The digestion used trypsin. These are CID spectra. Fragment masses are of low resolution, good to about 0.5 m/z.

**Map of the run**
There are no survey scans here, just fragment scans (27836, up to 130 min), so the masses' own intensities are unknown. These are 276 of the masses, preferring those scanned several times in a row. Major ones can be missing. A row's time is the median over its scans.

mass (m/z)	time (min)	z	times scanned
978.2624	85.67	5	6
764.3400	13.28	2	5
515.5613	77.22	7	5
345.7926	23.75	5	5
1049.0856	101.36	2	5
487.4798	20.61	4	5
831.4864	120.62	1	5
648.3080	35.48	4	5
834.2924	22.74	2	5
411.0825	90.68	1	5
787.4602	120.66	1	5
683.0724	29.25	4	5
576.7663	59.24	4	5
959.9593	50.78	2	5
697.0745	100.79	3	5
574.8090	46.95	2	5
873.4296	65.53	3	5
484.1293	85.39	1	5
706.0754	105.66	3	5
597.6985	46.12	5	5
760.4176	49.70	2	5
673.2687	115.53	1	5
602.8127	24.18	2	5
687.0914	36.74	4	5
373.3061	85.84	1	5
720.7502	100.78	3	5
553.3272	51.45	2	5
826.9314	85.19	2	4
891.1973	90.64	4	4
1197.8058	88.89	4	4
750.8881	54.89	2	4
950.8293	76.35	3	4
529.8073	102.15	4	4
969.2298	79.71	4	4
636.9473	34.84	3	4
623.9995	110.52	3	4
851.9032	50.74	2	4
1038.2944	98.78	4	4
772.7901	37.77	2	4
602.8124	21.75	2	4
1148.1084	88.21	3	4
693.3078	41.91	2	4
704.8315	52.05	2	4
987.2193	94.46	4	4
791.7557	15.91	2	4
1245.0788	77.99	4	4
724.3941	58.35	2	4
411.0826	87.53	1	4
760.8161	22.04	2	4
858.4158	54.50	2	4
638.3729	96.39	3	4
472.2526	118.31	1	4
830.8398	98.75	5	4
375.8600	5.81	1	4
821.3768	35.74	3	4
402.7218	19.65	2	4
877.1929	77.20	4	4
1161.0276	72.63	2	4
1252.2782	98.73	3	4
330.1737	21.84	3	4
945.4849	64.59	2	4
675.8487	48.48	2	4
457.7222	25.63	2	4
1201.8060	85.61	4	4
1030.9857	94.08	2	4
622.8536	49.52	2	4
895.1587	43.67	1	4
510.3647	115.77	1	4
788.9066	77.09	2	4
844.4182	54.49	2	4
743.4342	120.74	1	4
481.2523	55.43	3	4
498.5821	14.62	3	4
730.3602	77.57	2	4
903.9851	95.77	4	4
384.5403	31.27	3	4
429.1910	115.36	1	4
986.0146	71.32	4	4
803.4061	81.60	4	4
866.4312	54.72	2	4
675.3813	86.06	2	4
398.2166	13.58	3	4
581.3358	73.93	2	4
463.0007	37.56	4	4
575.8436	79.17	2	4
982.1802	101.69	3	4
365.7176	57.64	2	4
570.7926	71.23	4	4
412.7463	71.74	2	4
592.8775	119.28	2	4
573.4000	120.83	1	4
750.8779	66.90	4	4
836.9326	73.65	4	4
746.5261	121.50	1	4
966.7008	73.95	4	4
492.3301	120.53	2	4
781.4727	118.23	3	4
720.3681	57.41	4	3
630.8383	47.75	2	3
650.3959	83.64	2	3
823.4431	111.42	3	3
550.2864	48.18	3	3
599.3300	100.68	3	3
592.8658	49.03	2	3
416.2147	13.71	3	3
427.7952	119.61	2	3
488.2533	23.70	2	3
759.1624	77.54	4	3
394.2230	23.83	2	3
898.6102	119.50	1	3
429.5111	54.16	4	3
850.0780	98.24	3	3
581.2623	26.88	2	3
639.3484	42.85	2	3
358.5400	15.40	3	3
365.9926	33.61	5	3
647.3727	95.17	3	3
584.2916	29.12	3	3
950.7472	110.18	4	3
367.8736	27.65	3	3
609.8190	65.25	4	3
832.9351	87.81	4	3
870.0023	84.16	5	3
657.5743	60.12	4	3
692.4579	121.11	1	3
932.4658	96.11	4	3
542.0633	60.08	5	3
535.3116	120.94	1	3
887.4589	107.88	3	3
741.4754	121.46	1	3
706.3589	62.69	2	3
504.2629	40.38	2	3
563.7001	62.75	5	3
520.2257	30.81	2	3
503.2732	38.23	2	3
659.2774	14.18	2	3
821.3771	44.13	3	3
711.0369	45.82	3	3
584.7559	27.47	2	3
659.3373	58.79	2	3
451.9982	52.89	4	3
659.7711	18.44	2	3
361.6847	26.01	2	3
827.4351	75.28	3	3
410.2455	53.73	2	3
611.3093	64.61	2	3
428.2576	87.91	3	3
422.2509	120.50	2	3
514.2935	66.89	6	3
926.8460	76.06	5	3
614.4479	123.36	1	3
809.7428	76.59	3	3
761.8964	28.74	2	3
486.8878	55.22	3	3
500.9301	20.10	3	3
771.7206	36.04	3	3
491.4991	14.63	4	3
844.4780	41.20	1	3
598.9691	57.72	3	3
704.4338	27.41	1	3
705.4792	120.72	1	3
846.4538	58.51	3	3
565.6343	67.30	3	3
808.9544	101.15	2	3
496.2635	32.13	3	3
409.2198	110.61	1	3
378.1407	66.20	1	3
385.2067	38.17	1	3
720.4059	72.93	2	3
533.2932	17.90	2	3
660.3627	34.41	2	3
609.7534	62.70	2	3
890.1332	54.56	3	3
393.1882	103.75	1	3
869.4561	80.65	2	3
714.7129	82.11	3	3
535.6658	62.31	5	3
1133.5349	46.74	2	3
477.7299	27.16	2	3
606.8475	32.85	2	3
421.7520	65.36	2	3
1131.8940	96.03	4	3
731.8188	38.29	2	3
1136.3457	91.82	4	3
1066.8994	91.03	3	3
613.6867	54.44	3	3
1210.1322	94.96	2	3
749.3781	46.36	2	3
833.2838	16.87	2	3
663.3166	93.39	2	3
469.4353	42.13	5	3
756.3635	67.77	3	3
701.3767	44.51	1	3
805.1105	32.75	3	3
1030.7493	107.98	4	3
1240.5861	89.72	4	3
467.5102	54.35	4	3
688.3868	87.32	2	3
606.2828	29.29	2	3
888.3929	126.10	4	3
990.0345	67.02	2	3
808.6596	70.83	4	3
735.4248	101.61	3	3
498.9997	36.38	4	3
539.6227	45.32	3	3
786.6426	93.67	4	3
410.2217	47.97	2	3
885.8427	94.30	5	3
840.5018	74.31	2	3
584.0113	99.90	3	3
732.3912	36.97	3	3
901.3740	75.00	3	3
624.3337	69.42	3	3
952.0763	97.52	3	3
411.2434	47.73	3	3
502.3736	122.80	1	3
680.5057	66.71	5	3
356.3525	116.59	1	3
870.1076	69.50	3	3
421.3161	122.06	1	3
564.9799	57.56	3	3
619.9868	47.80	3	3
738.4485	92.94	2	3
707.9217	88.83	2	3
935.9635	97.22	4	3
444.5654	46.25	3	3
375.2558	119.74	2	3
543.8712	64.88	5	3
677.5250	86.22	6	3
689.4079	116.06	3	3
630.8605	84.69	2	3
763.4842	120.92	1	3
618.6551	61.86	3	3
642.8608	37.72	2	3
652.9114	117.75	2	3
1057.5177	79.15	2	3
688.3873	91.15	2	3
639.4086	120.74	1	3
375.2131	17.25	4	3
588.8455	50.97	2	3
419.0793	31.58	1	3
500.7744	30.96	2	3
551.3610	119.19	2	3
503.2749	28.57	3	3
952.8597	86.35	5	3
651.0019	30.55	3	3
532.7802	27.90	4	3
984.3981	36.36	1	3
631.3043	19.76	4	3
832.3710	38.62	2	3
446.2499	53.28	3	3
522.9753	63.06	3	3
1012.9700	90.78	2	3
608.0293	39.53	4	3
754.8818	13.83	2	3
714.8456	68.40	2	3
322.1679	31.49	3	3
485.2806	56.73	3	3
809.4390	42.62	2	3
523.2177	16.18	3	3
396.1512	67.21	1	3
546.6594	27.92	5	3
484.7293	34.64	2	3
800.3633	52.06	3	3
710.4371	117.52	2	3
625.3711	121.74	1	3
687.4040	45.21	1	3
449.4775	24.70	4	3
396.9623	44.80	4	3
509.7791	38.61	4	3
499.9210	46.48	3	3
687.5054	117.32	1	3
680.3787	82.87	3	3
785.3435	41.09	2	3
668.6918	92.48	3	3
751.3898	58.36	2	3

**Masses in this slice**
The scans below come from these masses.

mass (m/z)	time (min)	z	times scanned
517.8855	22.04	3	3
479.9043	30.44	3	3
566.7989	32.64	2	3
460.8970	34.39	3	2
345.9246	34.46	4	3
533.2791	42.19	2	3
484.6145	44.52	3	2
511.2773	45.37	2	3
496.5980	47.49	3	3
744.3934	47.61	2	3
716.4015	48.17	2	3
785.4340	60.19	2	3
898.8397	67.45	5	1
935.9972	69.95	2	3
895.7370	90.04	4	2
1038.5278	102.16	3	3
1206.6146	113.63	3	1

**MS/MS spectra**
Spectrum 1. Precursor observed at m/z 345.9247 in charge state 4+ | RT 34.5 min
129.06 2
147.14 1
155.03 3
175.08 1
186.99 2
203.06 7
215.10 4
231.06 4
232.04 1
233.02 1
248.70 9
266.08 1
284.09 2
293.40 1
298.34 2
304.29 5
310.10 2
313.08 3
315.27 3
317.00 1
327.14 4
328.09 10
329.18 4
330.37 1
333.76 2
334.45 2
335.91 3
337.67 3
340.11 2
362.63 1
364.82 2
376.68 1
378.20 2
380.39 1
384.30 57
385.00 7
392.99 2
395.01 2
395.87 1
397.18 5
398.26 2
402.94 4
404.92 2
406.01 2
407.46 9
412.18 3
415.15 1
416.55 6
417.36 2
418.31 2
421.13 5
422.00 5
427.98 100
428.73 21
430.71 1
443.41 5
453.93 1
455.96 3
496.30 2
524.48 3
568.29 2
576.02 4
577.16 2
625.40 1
Leading candidate: VMCHDAVEVLHK
ID confidence: secure, 99%
Ions assigned: y11+++ 427.98; y10+++ 384.30; y4++ 248.70; a2 203.06; y3 397.18; b2 231.06; y10++ 576.02; y8++ 455.96; y9++ 524.48

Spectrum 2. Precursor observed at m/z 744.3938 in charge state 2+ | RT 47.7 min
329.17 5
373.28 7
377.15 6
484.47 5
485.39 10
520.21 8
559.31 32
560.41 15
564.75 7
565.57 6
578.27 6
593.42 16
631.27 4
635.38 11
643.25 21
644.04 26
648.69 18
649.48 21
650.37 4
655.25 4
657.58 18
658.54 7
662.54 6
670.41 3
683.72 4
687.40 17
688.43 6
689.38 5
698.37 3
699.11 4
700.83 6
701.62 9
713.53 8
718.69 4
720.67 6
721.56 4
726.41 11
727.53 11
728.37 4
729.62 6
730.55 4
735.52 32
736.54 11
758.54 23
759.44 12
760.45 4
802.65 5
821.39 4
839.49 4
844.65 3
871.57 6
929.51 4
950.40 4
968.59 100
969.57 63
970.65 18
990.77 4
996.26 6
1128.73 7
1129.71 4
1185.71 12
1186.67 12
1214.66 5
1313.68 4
Leading candidate: SSQGC(cam)PIAKWVVR
ID confidence: secure, 99%
Ions assigned: y8 968.59; y8 iso1 969.57; y4 559.31; p-H2O++ 735.52; y6 758.54; y11++ or b12++ 657.58; y5 687.40; y10++ 593.42; y4 iso1 560.41; y6 iso1 759.44; y10 1185.71; b5 520.21; y9 1128.73; y3 373.28; y5 iso1 688.43; y7 871.57; b11 1214.66; b9 929.51; y9 iso1 1129.71; y5-NH3 670.41

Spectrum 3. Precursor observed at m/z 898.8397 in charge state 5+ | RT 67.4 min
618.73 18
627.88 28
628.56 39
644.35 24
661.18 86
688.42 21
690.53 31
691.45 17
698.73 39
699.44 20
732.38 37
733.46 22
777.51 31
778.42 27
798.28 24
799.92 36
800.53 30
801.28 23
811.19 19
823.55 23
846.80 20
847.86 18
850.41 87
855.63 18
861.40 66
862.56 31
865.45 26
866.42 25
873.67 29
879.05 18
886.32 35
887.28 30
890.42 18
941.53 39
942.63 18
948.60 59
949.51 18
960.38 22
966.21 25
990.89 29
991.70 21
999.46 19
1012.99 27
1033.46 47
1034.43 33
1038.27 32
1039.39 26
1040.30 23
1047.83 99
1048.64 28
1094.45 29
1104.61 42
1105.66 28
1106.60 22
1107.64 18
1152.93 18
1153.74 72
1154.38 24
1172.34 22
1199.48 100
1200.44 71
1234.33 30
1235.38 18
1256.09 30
Leading candidate: EDNREFGGKPEDEQLHVLPLYKVSDVDEFGSVEAQEEKK
ID confidence: secure, 99%
Ions assigned: y21++ 1199.48; y7 861.40; y17++ 948.60; b9 1033.46; y10 1104.61; b16++ 941.53; y6 732.38; y21+++ 799.92; b9 iso1 1034.43; y7 iso1 862.56; y22++ 1256.09; b21++ or y33+++ 1234.33; y10 iso1 1105.66; b5 or y5-NH3 644.35; y6 iso1 733.46

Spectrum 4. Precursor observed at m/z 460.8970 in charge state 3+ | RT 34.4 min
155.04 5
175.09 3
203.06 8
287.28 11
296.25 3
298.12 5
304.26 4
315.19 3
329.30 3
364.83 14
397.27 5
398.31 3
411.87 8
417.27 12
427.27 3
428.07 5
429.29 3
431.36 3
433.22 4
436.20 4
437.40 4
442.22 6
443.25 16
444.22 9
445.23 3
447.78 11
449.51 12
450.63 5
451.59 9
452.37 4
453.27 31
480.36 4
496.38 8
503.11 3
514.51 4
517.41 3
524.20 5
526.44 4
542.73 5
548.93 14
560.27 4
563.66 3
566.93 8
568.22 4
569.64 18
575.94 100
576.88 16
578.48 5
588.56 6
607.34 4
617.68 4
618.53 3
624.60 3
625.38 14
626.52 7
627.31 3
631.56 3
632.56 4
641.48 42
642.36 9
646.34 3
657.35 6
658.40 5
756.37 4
Leading candidate: VMCHDAVEVLHK
ID confidence: secure, 99%
Ions assigned: y10++ 575.94; y11++ 641.48; b4-H2O 453.27; b8++ or a4 443.25; y5 625.38; y10-H2O++ 566.93; y4 496.38; y5 iso1 626.52; b6 657.35; y3 397.27; b7 756.37

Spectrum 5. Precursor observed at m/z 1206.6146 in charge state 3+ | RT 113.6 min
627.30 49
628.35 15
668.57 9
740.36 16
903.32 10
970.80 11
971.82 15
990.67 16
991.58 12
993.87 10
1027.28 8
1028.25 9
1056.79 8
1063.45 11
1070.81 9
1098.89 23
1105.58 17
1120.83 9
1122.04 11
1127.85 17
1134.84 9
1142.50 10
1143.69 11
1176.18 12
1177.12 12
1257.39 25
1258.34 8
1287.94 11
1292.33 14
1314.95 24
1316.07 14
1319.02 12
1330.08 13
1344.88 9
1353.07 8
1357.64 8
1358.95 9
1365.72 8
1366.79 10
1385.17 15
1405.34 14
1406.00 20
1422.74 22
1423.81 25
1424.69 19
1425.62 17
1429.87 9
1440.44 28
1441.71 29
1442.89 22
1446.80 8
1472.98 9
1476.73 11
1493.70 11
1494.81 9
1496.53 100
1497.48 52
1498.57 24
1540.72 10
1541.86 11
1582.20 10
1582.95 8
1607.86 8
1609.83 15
Leading candidate: GSALKALEGDAEWEAKILELAGFLDSYIPEPER
ID confidence: probable, 90%
Ions assigned: b28++ 1496.53; y5 627.30; b24++ 1257.39; b25++ 1314.95; b21++ 1098.89; y12 1422.74; y9 1105.58; y6 740.36; y8 990.67; y5 iso1 628.35; y8 iso1 991.58; b20++ 1063.45; y13 1493.70; y13-NH3 1476.73; y7 903.32; b12 1142.50; y13 iso1 1494.81; y11 1365.72

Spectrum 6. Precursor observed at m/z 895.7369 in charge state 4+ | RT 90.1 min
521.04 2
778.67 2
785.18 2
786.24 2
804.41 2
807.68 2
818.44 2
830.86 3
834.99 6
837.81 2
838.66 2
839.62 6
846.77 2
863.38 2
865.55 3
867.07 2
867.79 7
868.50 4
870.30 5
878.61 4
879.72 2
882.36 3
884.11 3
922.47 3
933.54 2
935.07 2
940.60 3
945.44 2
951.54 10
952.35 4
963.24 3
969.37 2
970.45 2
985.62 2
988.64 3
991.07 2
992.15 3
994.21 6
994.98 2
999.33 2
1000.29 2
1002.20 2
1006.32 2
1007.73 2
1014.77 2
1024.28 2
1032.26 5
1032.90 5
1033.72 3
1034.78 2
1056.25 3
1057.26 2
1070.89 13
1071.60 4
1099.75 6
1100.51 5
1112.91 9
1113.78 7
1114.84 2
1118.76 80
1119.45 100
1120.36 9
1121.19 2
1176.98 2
Leading candidate: LIGSDDQSDIALLQIQNPSKLTQIAIADSDKLR
ID confidence: secure, 98%
Ions assigned: y31+++ 1118.76; y29+++ 1070.89; y26+++ 951.54; y31-H2O+++ 1112.91; y16++ 878.61; y9 988.64; y19++ 1056.25; y7 804.41

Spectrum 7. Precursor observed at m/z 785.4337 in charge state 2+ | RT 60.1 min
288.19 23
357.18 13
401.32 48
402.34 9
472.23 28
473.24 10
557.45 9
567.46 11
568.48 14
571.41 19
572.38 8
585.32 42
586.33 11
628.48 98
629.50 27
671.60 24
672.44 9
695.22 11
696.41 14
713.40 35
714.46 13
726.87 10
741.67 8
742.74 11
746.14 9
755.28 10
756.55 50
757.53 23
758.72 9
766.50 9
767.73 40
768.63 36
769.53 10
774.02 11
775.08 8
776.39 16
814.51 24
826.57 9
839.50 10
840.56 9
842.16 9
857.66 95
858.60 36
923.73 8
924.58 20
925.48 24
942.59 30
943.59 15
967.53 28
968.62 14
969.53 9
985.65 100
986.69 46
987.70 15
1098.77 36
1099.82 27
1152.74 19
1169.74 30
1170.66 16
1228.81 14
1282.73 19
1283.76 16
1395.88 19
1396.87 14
Leading candidate: DLNELQTQGK(ac)ILR
ID confidence: secure, 99%
Ions assigned: y8 985.65; y5 628.48; y7 857.66; y6 756.55; y3 401.32; y8 iso1 986.69; b5 585.32; y7 iso1 858.60; y9 1098.77; b6 713.40; b10 1169.74; b8 942.59; b4 472.23; y5 iso1 629.50; y9 iso1 1099.82; y11++ 671.60; b8-NH3 925.48; b7 814.51; y2 288.19; y6 iso1 757.53; b8-H2O 924.58; y4 571.41; b12 1395.88; b11 1282.73; b11 iso1 1283.76; p-H2O++ 776.39; b10 iso1 1170.66; b8 iso1 943.59; b12 iso1 1396.87; b6-NH3 696.41; b6 iso1 714.46; b5 iso1 586.33; b4 iso1 473.24; a5 557.45; y3 iso1 402.34; y4 iso1 572.38

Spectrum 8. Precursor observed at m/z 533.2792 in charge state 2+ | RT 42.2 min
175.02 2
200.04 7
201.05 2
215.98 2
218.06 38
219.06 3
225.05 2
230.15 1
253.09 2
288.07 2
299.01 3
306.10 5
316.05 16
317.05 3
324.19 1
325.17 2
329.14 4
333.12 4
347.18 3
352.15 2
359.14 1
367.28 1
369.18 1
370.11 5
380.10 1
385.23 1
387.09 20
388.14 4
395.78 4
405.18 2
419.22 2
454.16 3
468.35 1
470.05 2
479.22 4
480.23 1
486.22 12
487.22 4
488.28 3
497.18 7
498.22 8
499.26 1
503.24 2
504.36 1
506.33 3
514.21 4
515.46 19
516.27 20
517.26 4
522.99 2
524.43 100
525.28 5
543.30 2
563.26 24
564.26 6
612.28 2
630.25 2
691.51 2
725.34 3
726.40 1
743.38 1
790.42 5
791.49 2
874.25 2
Leading candidate: QFGK(ac)GSIMR
ID confidence: secure, 98%
Ions assigned: p-H2O++ 524.43; y5 563.26; y7-H2O++ or y7-NH3++ 387.09; b3-NH3 316.05; b4-NH3 486.22; y5 iso1 564.26; y7 790.42; y2 306.10; y7++ 395.78; b4-NH3 iso1 487.22; b3 333.12; y4 506.33; b8-NH3 874.25; y3 419.22; y7 iso1 791.49

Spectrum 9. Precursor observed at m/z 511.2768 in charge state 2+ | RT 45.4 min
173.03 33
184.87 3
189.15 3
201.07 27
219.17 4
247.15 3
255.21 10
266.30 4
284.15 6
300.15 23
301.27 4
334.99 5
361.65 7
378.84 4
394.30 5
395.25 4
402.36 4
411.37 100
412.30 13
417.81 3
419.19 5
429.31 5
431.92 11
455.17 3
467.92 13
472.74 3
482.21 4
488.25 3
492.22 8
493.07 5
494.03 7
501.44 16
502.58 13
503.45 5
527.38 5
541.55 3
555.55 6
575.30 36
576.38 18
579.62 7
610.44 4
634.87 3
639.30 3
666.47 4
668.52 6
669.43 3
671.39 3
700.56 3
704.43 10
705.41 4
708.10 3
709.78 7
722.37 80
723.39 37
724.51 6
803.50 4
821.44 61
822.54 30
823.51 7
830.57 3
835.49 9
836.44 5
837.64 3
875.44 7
Leading candidate: SLVFYQHK
ID confidence: secure, 99%
Ions assigned: y6++ 411.37; y5 722.37; y6 821.44; y5 iso1 723.39; y4 575.30; a2 173.03; y6 iso1 822.54; b2 201.07; b3 300.15; y4 iso1 576.38; y7++ 467.92; b7 875.44; y2 284.15; y3-H2O 394.30; b5 610.44

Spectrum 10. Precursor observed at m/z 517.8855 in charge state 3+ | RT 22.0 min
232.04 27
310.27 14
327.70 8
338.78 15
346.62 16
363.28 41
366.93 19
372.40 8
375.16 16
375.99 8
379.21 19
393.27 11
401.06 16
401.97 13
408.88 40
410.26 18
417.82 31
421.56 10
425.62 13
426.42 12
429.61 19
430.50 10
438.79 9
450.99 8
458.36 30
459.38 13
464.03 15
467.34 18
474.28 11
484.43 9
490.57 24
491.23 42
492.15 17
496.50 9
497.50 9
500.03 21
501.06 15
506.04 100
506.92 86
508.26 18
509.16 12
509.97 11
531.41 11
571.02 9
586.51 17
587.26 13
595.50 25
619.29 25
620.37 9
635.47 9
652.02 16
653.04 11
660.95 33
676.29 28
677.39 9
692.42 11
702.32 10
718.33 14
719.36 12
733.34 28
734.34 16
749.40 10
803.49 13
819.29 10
Leading candidate: (ac)-MATDGASC(cam)EPDLSR
ID confidence: uncertain, 40%
Ions assigned: b7 676.29; y3 375.16; b7++ 338.78; y5 587.26; y7++ 438.79; b7 iso1 677.39

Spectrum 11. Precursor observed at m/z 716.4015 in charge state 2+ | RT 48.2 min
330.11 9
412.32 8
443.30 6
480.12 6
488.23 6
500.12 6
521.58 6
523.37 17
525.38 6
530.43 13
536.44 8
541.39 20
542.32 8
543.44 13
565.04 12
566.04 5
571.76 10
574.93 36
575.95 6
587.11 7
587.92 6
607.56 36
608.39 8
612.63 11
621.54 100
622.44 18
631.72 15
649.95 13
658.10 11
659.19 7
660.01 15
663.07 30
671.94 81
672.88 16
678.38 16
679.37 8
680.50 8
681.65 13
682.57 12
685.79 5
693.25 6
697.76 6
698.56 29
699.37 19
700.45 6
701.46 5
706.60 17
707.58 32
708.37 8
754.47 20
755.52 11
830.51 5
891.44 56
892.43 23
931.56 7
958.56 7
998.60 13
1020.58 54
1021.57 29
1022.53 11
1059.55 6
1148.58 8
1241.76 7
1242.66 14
Leading candidate: LGLKEGRPFSGVTA
ID confidence: secure, 99%
Ions assigned: b12++ 621.54; b13++ 671.94; y9 891.44; y10 1020.58; y11++ 574.93; p-H2O++ 707.58; y10 iso1 1021.57; y9 iso1 892.43; b5 541.39; b7 754.47; b5-H2O 523.37; y7 678.38; y13++ 660.01; b10++ 543.44; b9 998.60; b7 iso1 755.52; b5 iso1 542.32; b4 412.32; y11 1148.58; y7 iso1 679.37; b12 1241.76

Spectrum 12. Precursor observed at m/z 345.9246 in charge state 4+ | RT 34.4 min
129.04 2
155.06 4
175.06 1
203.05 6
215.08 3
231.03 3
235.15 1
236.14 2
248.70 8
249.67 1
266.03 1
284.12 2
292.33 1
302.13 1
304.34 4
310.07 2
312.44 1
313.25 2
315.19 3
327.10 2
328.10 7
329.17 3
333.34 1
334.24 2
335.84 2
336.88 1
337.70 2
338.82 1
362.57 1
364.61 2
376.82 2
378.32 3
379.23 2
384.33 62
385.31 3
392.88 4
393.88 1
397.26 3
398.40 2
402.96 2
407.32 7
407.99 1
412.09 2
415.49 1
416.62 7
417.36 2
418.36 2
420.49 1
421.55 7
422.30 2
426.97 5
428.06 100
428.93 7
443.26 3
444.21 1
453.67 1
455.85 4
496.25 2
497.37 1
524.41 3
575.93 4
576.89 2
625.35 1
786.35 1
The same precursor as scan 1 and at about the same time. Shared peaks include scan 1's b2, y3, y4++, y8++, y9++, y10++, y10+++ and y11+++.
Leading candidate: VMCHDAVEVLHK
ID confidence: secure, 99%
Ions assigned: y11+++ 428.06; y10+++ 384.33; y4++ 248.70; a2 203.05; y10++ 575.93; y8++ 455.85; b2 231.03; y3 397.26; y9++ 524.41; b3 334.24

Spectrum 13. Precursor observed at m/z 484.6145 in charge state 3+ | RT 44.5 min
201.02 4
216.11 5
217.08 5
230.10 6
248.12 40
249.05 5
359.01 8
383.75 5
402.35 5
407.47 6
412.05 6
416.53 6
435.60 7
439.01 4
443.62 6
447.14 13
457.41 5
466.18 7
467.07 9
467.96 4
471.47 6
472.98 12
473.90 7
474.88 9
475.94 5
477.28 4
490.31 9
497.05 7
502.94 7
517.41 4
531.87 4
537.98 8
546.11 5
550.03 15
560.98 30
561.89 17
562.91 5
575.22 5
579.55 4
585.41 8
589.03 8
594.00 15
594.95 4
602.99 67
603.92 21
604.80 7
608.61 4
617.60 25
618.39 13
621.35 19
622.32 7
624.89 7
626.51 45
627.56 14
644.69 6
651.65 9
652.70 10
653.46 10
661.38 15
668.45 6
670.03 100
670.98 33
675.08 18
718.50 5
Leading candidate: ISKKFNLMLETK
ID confidence: secure, 99%
Ions assigned: y11++ 670.03; b10++ 602.99; y10++ 626.51; y2 248.12; y5 621.35; b10-H2O++ 594.00; y11+++ 447.14; b8-H2O++ 472.98; y4 490.31; y5 iso1 622.32; b6 718.50; b4 457.41; b2 201.02

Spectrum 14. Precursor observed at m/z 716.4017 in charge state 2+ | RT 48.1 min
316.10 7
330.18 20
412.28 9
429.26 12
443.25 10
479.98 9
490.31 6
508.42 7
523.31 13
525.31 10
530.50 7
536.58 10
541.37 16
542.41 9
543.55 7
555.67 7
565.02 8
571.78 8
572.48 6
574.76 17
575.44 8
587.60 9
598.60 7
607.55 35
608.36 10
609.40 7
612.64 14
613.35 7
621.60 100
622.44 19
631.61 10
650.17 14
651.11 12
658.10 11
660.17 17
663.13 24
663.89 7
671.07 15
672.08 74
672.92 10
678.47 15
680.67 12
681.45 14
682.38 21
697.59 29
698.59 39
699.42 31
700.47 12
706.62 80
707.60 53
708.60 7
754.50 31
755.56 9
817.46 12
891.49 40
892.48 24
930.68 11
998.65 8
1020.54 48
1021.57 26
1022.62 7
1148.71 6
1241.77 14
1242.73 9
Same precursor as scan 11 and at about the same time. Shared peaks include that scan's b12++, b13++, y7, y9, y10, y11, y11++ and y13++.
Leading candidate: LGLKEGRPFSGVTA
ID confidence: secure, 99%
Ions assigned: b12++ 621.60; b13++ 672.08; y10 1020.54; y9 891.49; b7 754.50; y10 iso1 1021.57; y9 iso1 892.48; y4-NH3 330.18; y11++ 574.76; y13++ 660.17; b5 541.37; y7 678.47; b12 1241.77; b5-H2O 523.31; y8-NH3 817.46; y12++ 631.61; b7 iso1 755.56; b4 412.28; b12 iso1 1242.73; b9 998.65; y11 1148.71

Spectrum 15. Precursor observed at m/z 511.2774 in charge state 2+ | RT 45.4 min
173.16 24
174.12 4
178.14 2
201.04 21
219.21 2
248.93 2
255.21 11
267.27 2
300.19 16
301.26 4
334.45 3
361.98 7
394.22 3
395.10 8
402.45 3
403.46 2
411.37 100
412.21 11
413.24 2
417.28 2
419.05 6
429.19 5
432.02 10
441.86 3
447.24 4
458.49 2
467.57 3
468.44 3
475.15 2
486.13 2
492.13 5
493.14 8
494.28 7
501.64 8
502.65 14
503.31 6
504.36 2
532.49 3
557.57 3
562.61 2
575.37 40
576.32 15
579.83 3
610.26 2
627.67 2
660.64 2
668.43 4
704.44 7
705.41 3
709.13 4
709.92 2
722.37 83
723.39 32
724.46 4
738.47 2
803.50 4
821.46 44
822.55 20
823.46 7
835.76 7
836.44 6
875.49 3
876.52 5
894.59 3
The same precursor as scan 9 and at about the same time. The peaks in common include scan 9's b2, b3, b5, b7, y4, y5, y6 and y6++.
Leading candidate: SLVFYQHK
ID confidence: secure, 99%
Ions assigned: y6++ 411.37; y5 722.37; y6 821.46; y4 575.37; y5 iso1 723.39; a2 173.16; b2 201.04; y6 iso1 822.55; b3 300.19; y4 iso1 576.32; y3 412.21; b4 447.24; b7 875.49; y3-H2O 394.22; y3 iso1 413.24; b5 610.26; b6 738.47

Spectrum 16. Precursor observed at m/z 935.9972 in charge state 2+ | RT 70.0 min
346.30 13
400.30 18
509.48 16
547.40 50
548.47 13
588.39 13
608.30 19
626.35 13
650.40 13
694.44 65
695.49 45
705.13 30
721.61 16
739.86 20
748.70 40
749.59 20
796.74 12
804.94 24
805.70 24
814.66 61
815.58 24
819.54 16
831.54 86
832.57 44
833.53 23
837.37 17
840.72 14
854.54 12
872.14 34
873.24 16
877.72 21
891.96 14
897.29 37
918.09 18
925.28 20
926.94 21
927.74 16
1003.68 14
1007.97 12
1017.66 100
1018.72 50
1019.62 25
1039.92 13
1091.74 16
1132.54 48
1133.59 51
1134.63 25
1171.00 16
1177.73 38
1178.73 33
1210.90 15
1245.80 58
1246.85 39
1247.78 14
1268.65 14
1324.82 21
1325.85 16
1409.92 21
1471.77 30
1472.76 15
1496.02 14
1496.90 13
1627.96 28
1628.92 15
Leading candidate: VYISYLDSVHFFRPK
ID confidence: secure, 99%
Ions assigned: y8 1017.66; y6 831.54; y5 694.44; b13++ 814.66; y10 1245.80; y8 iso1 1018.72; y4 547.40; y9 1132.54; y6 iso1 832.57; y12++ 748.70; y10 iso1 1246.85; b10 1177.73; b10 iso1 1178.73; b12 1471.77; y11++ 705.13; b13 1627.96; y13++ 804.94; p-H2O++ 926.94; b11 1324.82; y14-H2O++ 877.72; b5-H2O 608.30; y3 400.30; y8++ 509.48; b6-H2O 721.61; b11 iso1 1325.85; b12 iso1 1472.76; b13 iso1 1628.92; b5 626.35; y4 iso1 548.47; b7 854.54

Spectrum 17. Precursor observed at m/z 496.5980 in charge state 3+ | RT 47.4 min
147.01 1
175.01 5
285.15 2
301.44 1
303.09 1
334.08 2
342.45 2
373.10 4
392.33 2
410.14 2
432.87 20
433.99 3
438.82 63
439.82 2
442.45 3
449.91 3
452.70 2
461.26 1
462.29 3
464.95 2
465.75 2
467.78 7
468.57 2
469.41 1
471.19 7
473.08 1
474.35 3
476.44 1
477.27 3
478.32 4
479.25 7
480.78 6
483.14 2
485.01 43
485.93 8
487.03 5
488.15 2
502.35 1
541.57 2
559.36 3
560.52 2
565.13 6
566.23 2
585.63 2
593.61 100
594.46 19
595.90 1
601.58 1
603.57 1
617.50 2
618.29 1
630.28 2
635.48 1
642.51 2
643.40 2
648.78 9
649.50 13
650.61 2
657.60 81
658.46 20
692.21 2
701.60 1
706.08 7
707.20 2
Same neutral mass as scan 2, in a different charge state and at about the same time. The peaks in common include that scan's y3, y4 and y10++.
Leading candidate: SSQGC(cam)PIAKWVVR
ID confidence: secure, 99%
Ions assigned: y10++ 593.61; y11++ or b12++ 657.60; y11+++ 438.82; y8++ 485.01; y3 373.10; y4 559.36; b3-H2O 285.15

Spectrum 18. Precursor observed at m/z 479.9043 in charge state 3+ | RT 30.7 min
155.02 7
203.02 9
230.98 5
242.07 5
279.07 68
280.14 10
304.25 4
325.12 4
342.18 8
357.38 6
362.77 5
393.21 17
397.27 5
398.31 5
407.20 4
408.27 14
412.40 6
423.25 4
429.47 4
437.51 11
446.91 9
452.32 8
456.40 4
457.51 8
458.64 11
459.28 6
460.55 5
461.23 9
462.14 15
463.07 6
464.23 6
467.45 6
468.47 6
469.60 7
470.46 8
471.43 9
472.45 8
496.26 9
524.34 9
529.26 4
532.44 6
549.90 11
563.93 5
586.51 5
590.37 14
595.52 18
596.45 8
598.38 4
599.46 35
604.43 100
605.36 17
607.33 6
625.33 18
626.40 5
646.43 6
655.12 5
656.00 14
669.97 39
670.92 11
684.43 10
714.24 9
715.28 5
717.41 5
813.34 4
Relative to scan 1, the neutral mass is about 57.02 Da heavier. Recurring here: that scan's b2, y3 and y9++. Shifted by that mass, divided by the ion's charge: that scan's y10++ to 604.43.
Leading candidate: VMC(cam)HDAVEVLHK
ID confidence: secure, 99%
Ions assigned: y10++ 604.43; y11++ 669.97; y5 625.33; b6 714.24; y4 496.26; y9++ 524.34; y8-H2O++ or y11+++ 446.91; a2 203.02; y5-H2O 607.33; b11++ 646.43; b6 iso1 715.28; y3 397.27; y5 iso1 626.40; y6++ 362.77; b2 230.98; b7 813.34; b7++ 407.20

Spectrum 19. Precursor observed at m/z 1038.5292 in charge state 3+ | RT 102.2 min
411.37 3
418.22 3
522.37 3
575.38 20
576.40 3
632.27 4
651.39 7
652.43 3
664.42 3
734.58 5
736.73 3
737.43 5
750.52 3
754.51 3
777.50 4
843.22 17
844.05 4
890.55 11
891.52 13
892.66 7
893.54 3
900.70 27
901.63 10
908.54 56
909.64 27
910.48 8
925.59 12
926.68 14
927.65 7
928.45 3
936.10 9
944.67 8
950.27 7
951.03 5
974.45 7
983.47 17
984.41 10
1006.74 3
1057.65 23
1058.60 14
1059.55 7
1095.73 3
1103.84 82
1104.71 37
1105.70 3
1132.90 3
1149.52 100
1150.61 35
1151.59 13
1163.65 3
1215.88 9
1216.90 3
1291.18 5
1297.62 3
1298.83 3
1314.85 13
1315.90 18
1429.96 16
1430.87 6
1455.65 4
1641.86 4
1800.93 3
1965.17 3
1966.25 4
Leading candidate: LIAGPAANSLPPIVDPDPLIPC(cam)DLMDGRDA
ID confidence: probable, 90%
Ions assigned: y10 1149.52; y20++ 1103.84; b10 908.54; y10 iso1 1150.61; b10 iso1 909.64; y16++ 900.70; y10++ 575.38; b20++ 983.47; y15++ 843.22; b15 1429.96; b19++ 926.68; b10-NH3 or y16-H2O++ 891.52; b14 1314.85; b10-H2O 890.55; b13 1215.88; y17++ 950.27; b15 iso1 1430.87; b25++ 1291.18; b20 iso1 1966.25; b17 1641.86; y6 664.42; b20 1965.17; y4 418.22; y18++ 1006.74

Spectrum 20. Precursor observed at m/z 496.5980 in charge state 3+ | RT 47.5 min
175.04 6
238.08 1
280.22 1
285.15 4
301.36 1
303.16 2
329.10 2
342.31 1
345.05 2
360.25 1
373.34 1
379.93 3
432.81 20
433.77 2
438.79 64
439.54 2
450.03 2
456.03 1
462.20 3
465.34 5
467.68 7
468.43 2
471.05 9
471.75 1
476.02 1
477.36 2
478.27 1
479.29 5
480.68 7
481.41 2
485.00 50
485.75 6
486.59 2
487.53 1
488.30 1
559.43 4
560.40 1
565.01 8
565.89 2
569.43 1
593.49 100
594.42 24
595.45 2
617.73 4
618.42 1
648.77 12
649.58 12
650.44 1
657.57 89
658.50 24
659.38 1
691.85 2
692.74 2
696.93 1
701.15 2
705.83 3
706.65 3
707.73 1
The same precursor as scan 17 and at about the same time. Recurring here: that scan's y4, y8++, y10++ and y11+++.
Leading candidate: SSQGC(cam)PIAKWVVR
ID confidence: secure, 99%
Ions assigned: y10++ 593.49; y11++ or b12++ 657.57; y11+++ 438.79; y8++ 485.00; y9++ 565.01; b9++ 465.34; y4 559.43; b3-H2O 285.15; y6++ 379.93; y4 iso1 560.40

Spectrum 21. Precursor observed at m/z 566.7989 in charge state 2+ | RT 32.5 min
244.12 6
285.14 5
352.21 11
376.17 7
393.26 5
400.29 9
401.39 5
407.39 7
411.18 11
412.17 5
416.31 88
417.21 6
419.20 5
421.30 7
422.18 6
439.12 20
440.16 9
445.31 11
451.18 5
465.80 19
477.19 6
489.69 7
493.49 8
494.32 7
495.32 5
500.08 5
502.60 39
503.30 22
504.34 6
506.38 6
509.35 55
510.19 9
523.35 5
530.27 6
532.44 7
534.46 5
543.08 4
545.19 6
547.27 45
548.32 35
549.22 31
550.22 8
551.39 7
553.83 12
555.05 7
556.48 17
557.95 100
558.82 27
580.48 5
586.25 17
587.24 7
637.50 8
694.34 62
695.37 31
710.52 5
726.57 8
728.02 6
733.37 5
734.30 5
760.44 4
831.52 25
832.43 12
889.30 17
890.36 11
Compared with scan 16, the neutral mass is about 738.40 Da lighter. The peaks in common include scan 16's y3, y4, y5, y6 and y8++. Moved by the same mass, divided by the ion's charge: that scan's b10 to 439.12 (b4 here), b11 to 586.25 (b5 here), b12 to 733.37 (b6 here), b13 to 889.30 (b7 here), b13++ to 445.31 (b7++ here).
Leading candidate: DSVHFFRPK
ID confidence: secure, 99%
Ions assigned: p-H2O++ 557.95; y6++ 416.31; y5 694.34; y8++ 509.35; y4 547.27; y5 iso1 695.37; y6 831.52; b4 439.12; y7++ 465.80; b7 889.30; b5 586.25; y6 iso1 832.43; a4 411.18; b7++ 445.31; b7 iso1 890.36; y3 400.29; b5 iso1 587.24; y2 244.12; y4-NH3 530.27; b6 733.37

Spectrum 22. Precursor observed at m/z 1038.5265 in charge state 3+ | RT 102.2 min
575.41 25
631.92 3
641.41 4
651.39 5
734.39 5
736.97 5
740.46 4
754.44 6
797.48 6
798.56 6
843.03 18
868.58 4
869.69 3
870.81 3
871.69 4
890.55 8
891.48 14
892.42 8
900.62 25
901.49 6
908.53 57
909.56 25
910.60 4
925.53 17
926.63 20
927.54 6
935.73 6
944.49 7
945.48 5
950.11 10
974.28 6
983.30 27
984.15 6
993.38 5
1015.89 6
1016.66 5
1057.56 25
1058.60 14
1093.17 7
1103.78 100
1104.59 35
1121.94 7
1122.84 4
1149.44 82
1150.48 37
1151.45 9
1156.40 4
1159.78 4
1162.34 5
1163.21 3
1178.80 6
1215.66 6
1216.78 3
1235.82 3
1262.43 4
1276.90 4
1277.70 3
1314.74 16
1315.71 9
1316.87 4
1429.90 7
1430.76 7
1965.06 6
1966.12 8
Same precursor as scan 19 and at about the same time. The peaks in common include that scan's b20, b20++, y10, y10++, y15++, y16++, y17++ and y20++.
Leading candidate: LIAGPAANSLPPIVDPDPLIPC(cam)DLMDGRDA
ID confidence: probable, 90%
Ions assigned: y20++ 1103.78; y10 1149.44; b10 908.53; y10 iso1 1150.48; b20++ 983.30; y10++ 575.41; y16++ 900.62; b10 iso1 909.56; b19++ 926.63; y15++ 843.03; b14 1314.74; b10-NH3 or y16-H2O++ 891.48; y17++ 950.11; b14 iso1 1315.71; b20 iso1 1966.12; y8 892.42; b10-H2O 890.55; b15 1429.90; b15 iso1 1430.76; b20 1965.06; b13 1215.66; y13++ 736.97; y11 1262.43; y11++ 631.92

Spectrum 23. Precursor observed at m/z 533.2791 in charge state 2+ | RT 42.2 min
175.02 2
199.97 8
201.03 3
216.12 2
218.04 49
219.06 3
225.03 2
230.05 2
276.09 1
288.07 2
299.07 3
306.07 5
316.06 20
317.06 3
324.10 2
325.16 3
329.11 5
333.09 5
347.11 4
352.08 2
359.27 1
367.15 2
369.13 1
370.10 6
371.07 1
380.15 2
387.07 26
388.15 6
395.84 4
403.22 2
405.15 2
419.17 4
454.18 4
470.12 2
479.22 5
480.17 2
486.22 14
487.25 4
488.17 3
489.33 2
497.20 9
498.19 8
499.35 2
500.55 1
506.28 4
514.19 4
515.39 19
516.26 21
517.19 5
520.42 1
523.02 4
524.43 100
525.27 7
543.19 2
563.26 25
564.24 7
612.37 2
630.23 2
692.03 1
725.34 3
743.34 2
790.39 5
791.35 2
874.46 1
The same precursor as scan 8 and at about the same time. Recurring here: that scan's b3, y2, y3, y4, y5, y7 and y7++.
Leading candidate: QFGK(ac)GSIMR
ID confidence: secure, 98%
Ions assigned: p-H2O++ 524.43; y5 563.26; b3-NH3 316.06; b4-NH3 486.22; y5 iso1 564.24; y2 306.07; y7 790.39; b3 333.09; b4-NH3 iso1 487.25; y4 506.28; y7++ 395.84; y3 419.17; y2-H2O 288.07; y7 iso1 791.35

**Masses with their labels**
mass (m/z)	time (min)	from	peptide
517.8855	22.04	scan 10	(ac)-MATDGASC(cam)EPDLSR (only a guess)
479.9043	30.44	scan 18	VMC(cam)HDAVEVLHK
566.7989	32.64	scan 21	DSVHFFRPK
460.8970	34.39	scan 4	VMCHDAVEVLHK
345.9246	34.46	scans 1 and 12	VMCHDAVEVLHK
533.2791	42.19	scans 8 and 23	QFGK(ac)GSIMR
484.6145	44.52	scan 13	ISKKFNLMLETK
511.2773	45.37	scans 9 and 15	SLVFYQHK
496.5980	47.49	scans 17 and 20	SSQGC(cam)PIAKWVVR
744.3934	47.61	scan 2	SSQGC(cam)PIAKWVVR
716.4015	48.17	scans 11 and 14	LGLKEGRPFSGVTA
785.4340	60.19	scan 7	DLNELQTQGK(ac)ILR
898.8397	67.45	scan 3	EDNREFGGKPEDEQLHVLPLYKVSDVDEFGSVEAQEEKK
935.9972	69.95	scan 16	VYISYLDSVHFFRPK
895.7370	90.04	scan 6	LIGSDDQSDIALLQIQNPSKLTQIAIADSDKLR
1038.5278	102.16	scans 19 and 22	LIAGPAANSLPPIVDPDPLIPC(cam)DLMDGRDA
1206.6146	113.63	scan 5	GSALKALEGDAEWEAKILELAGFLDSYIPEPER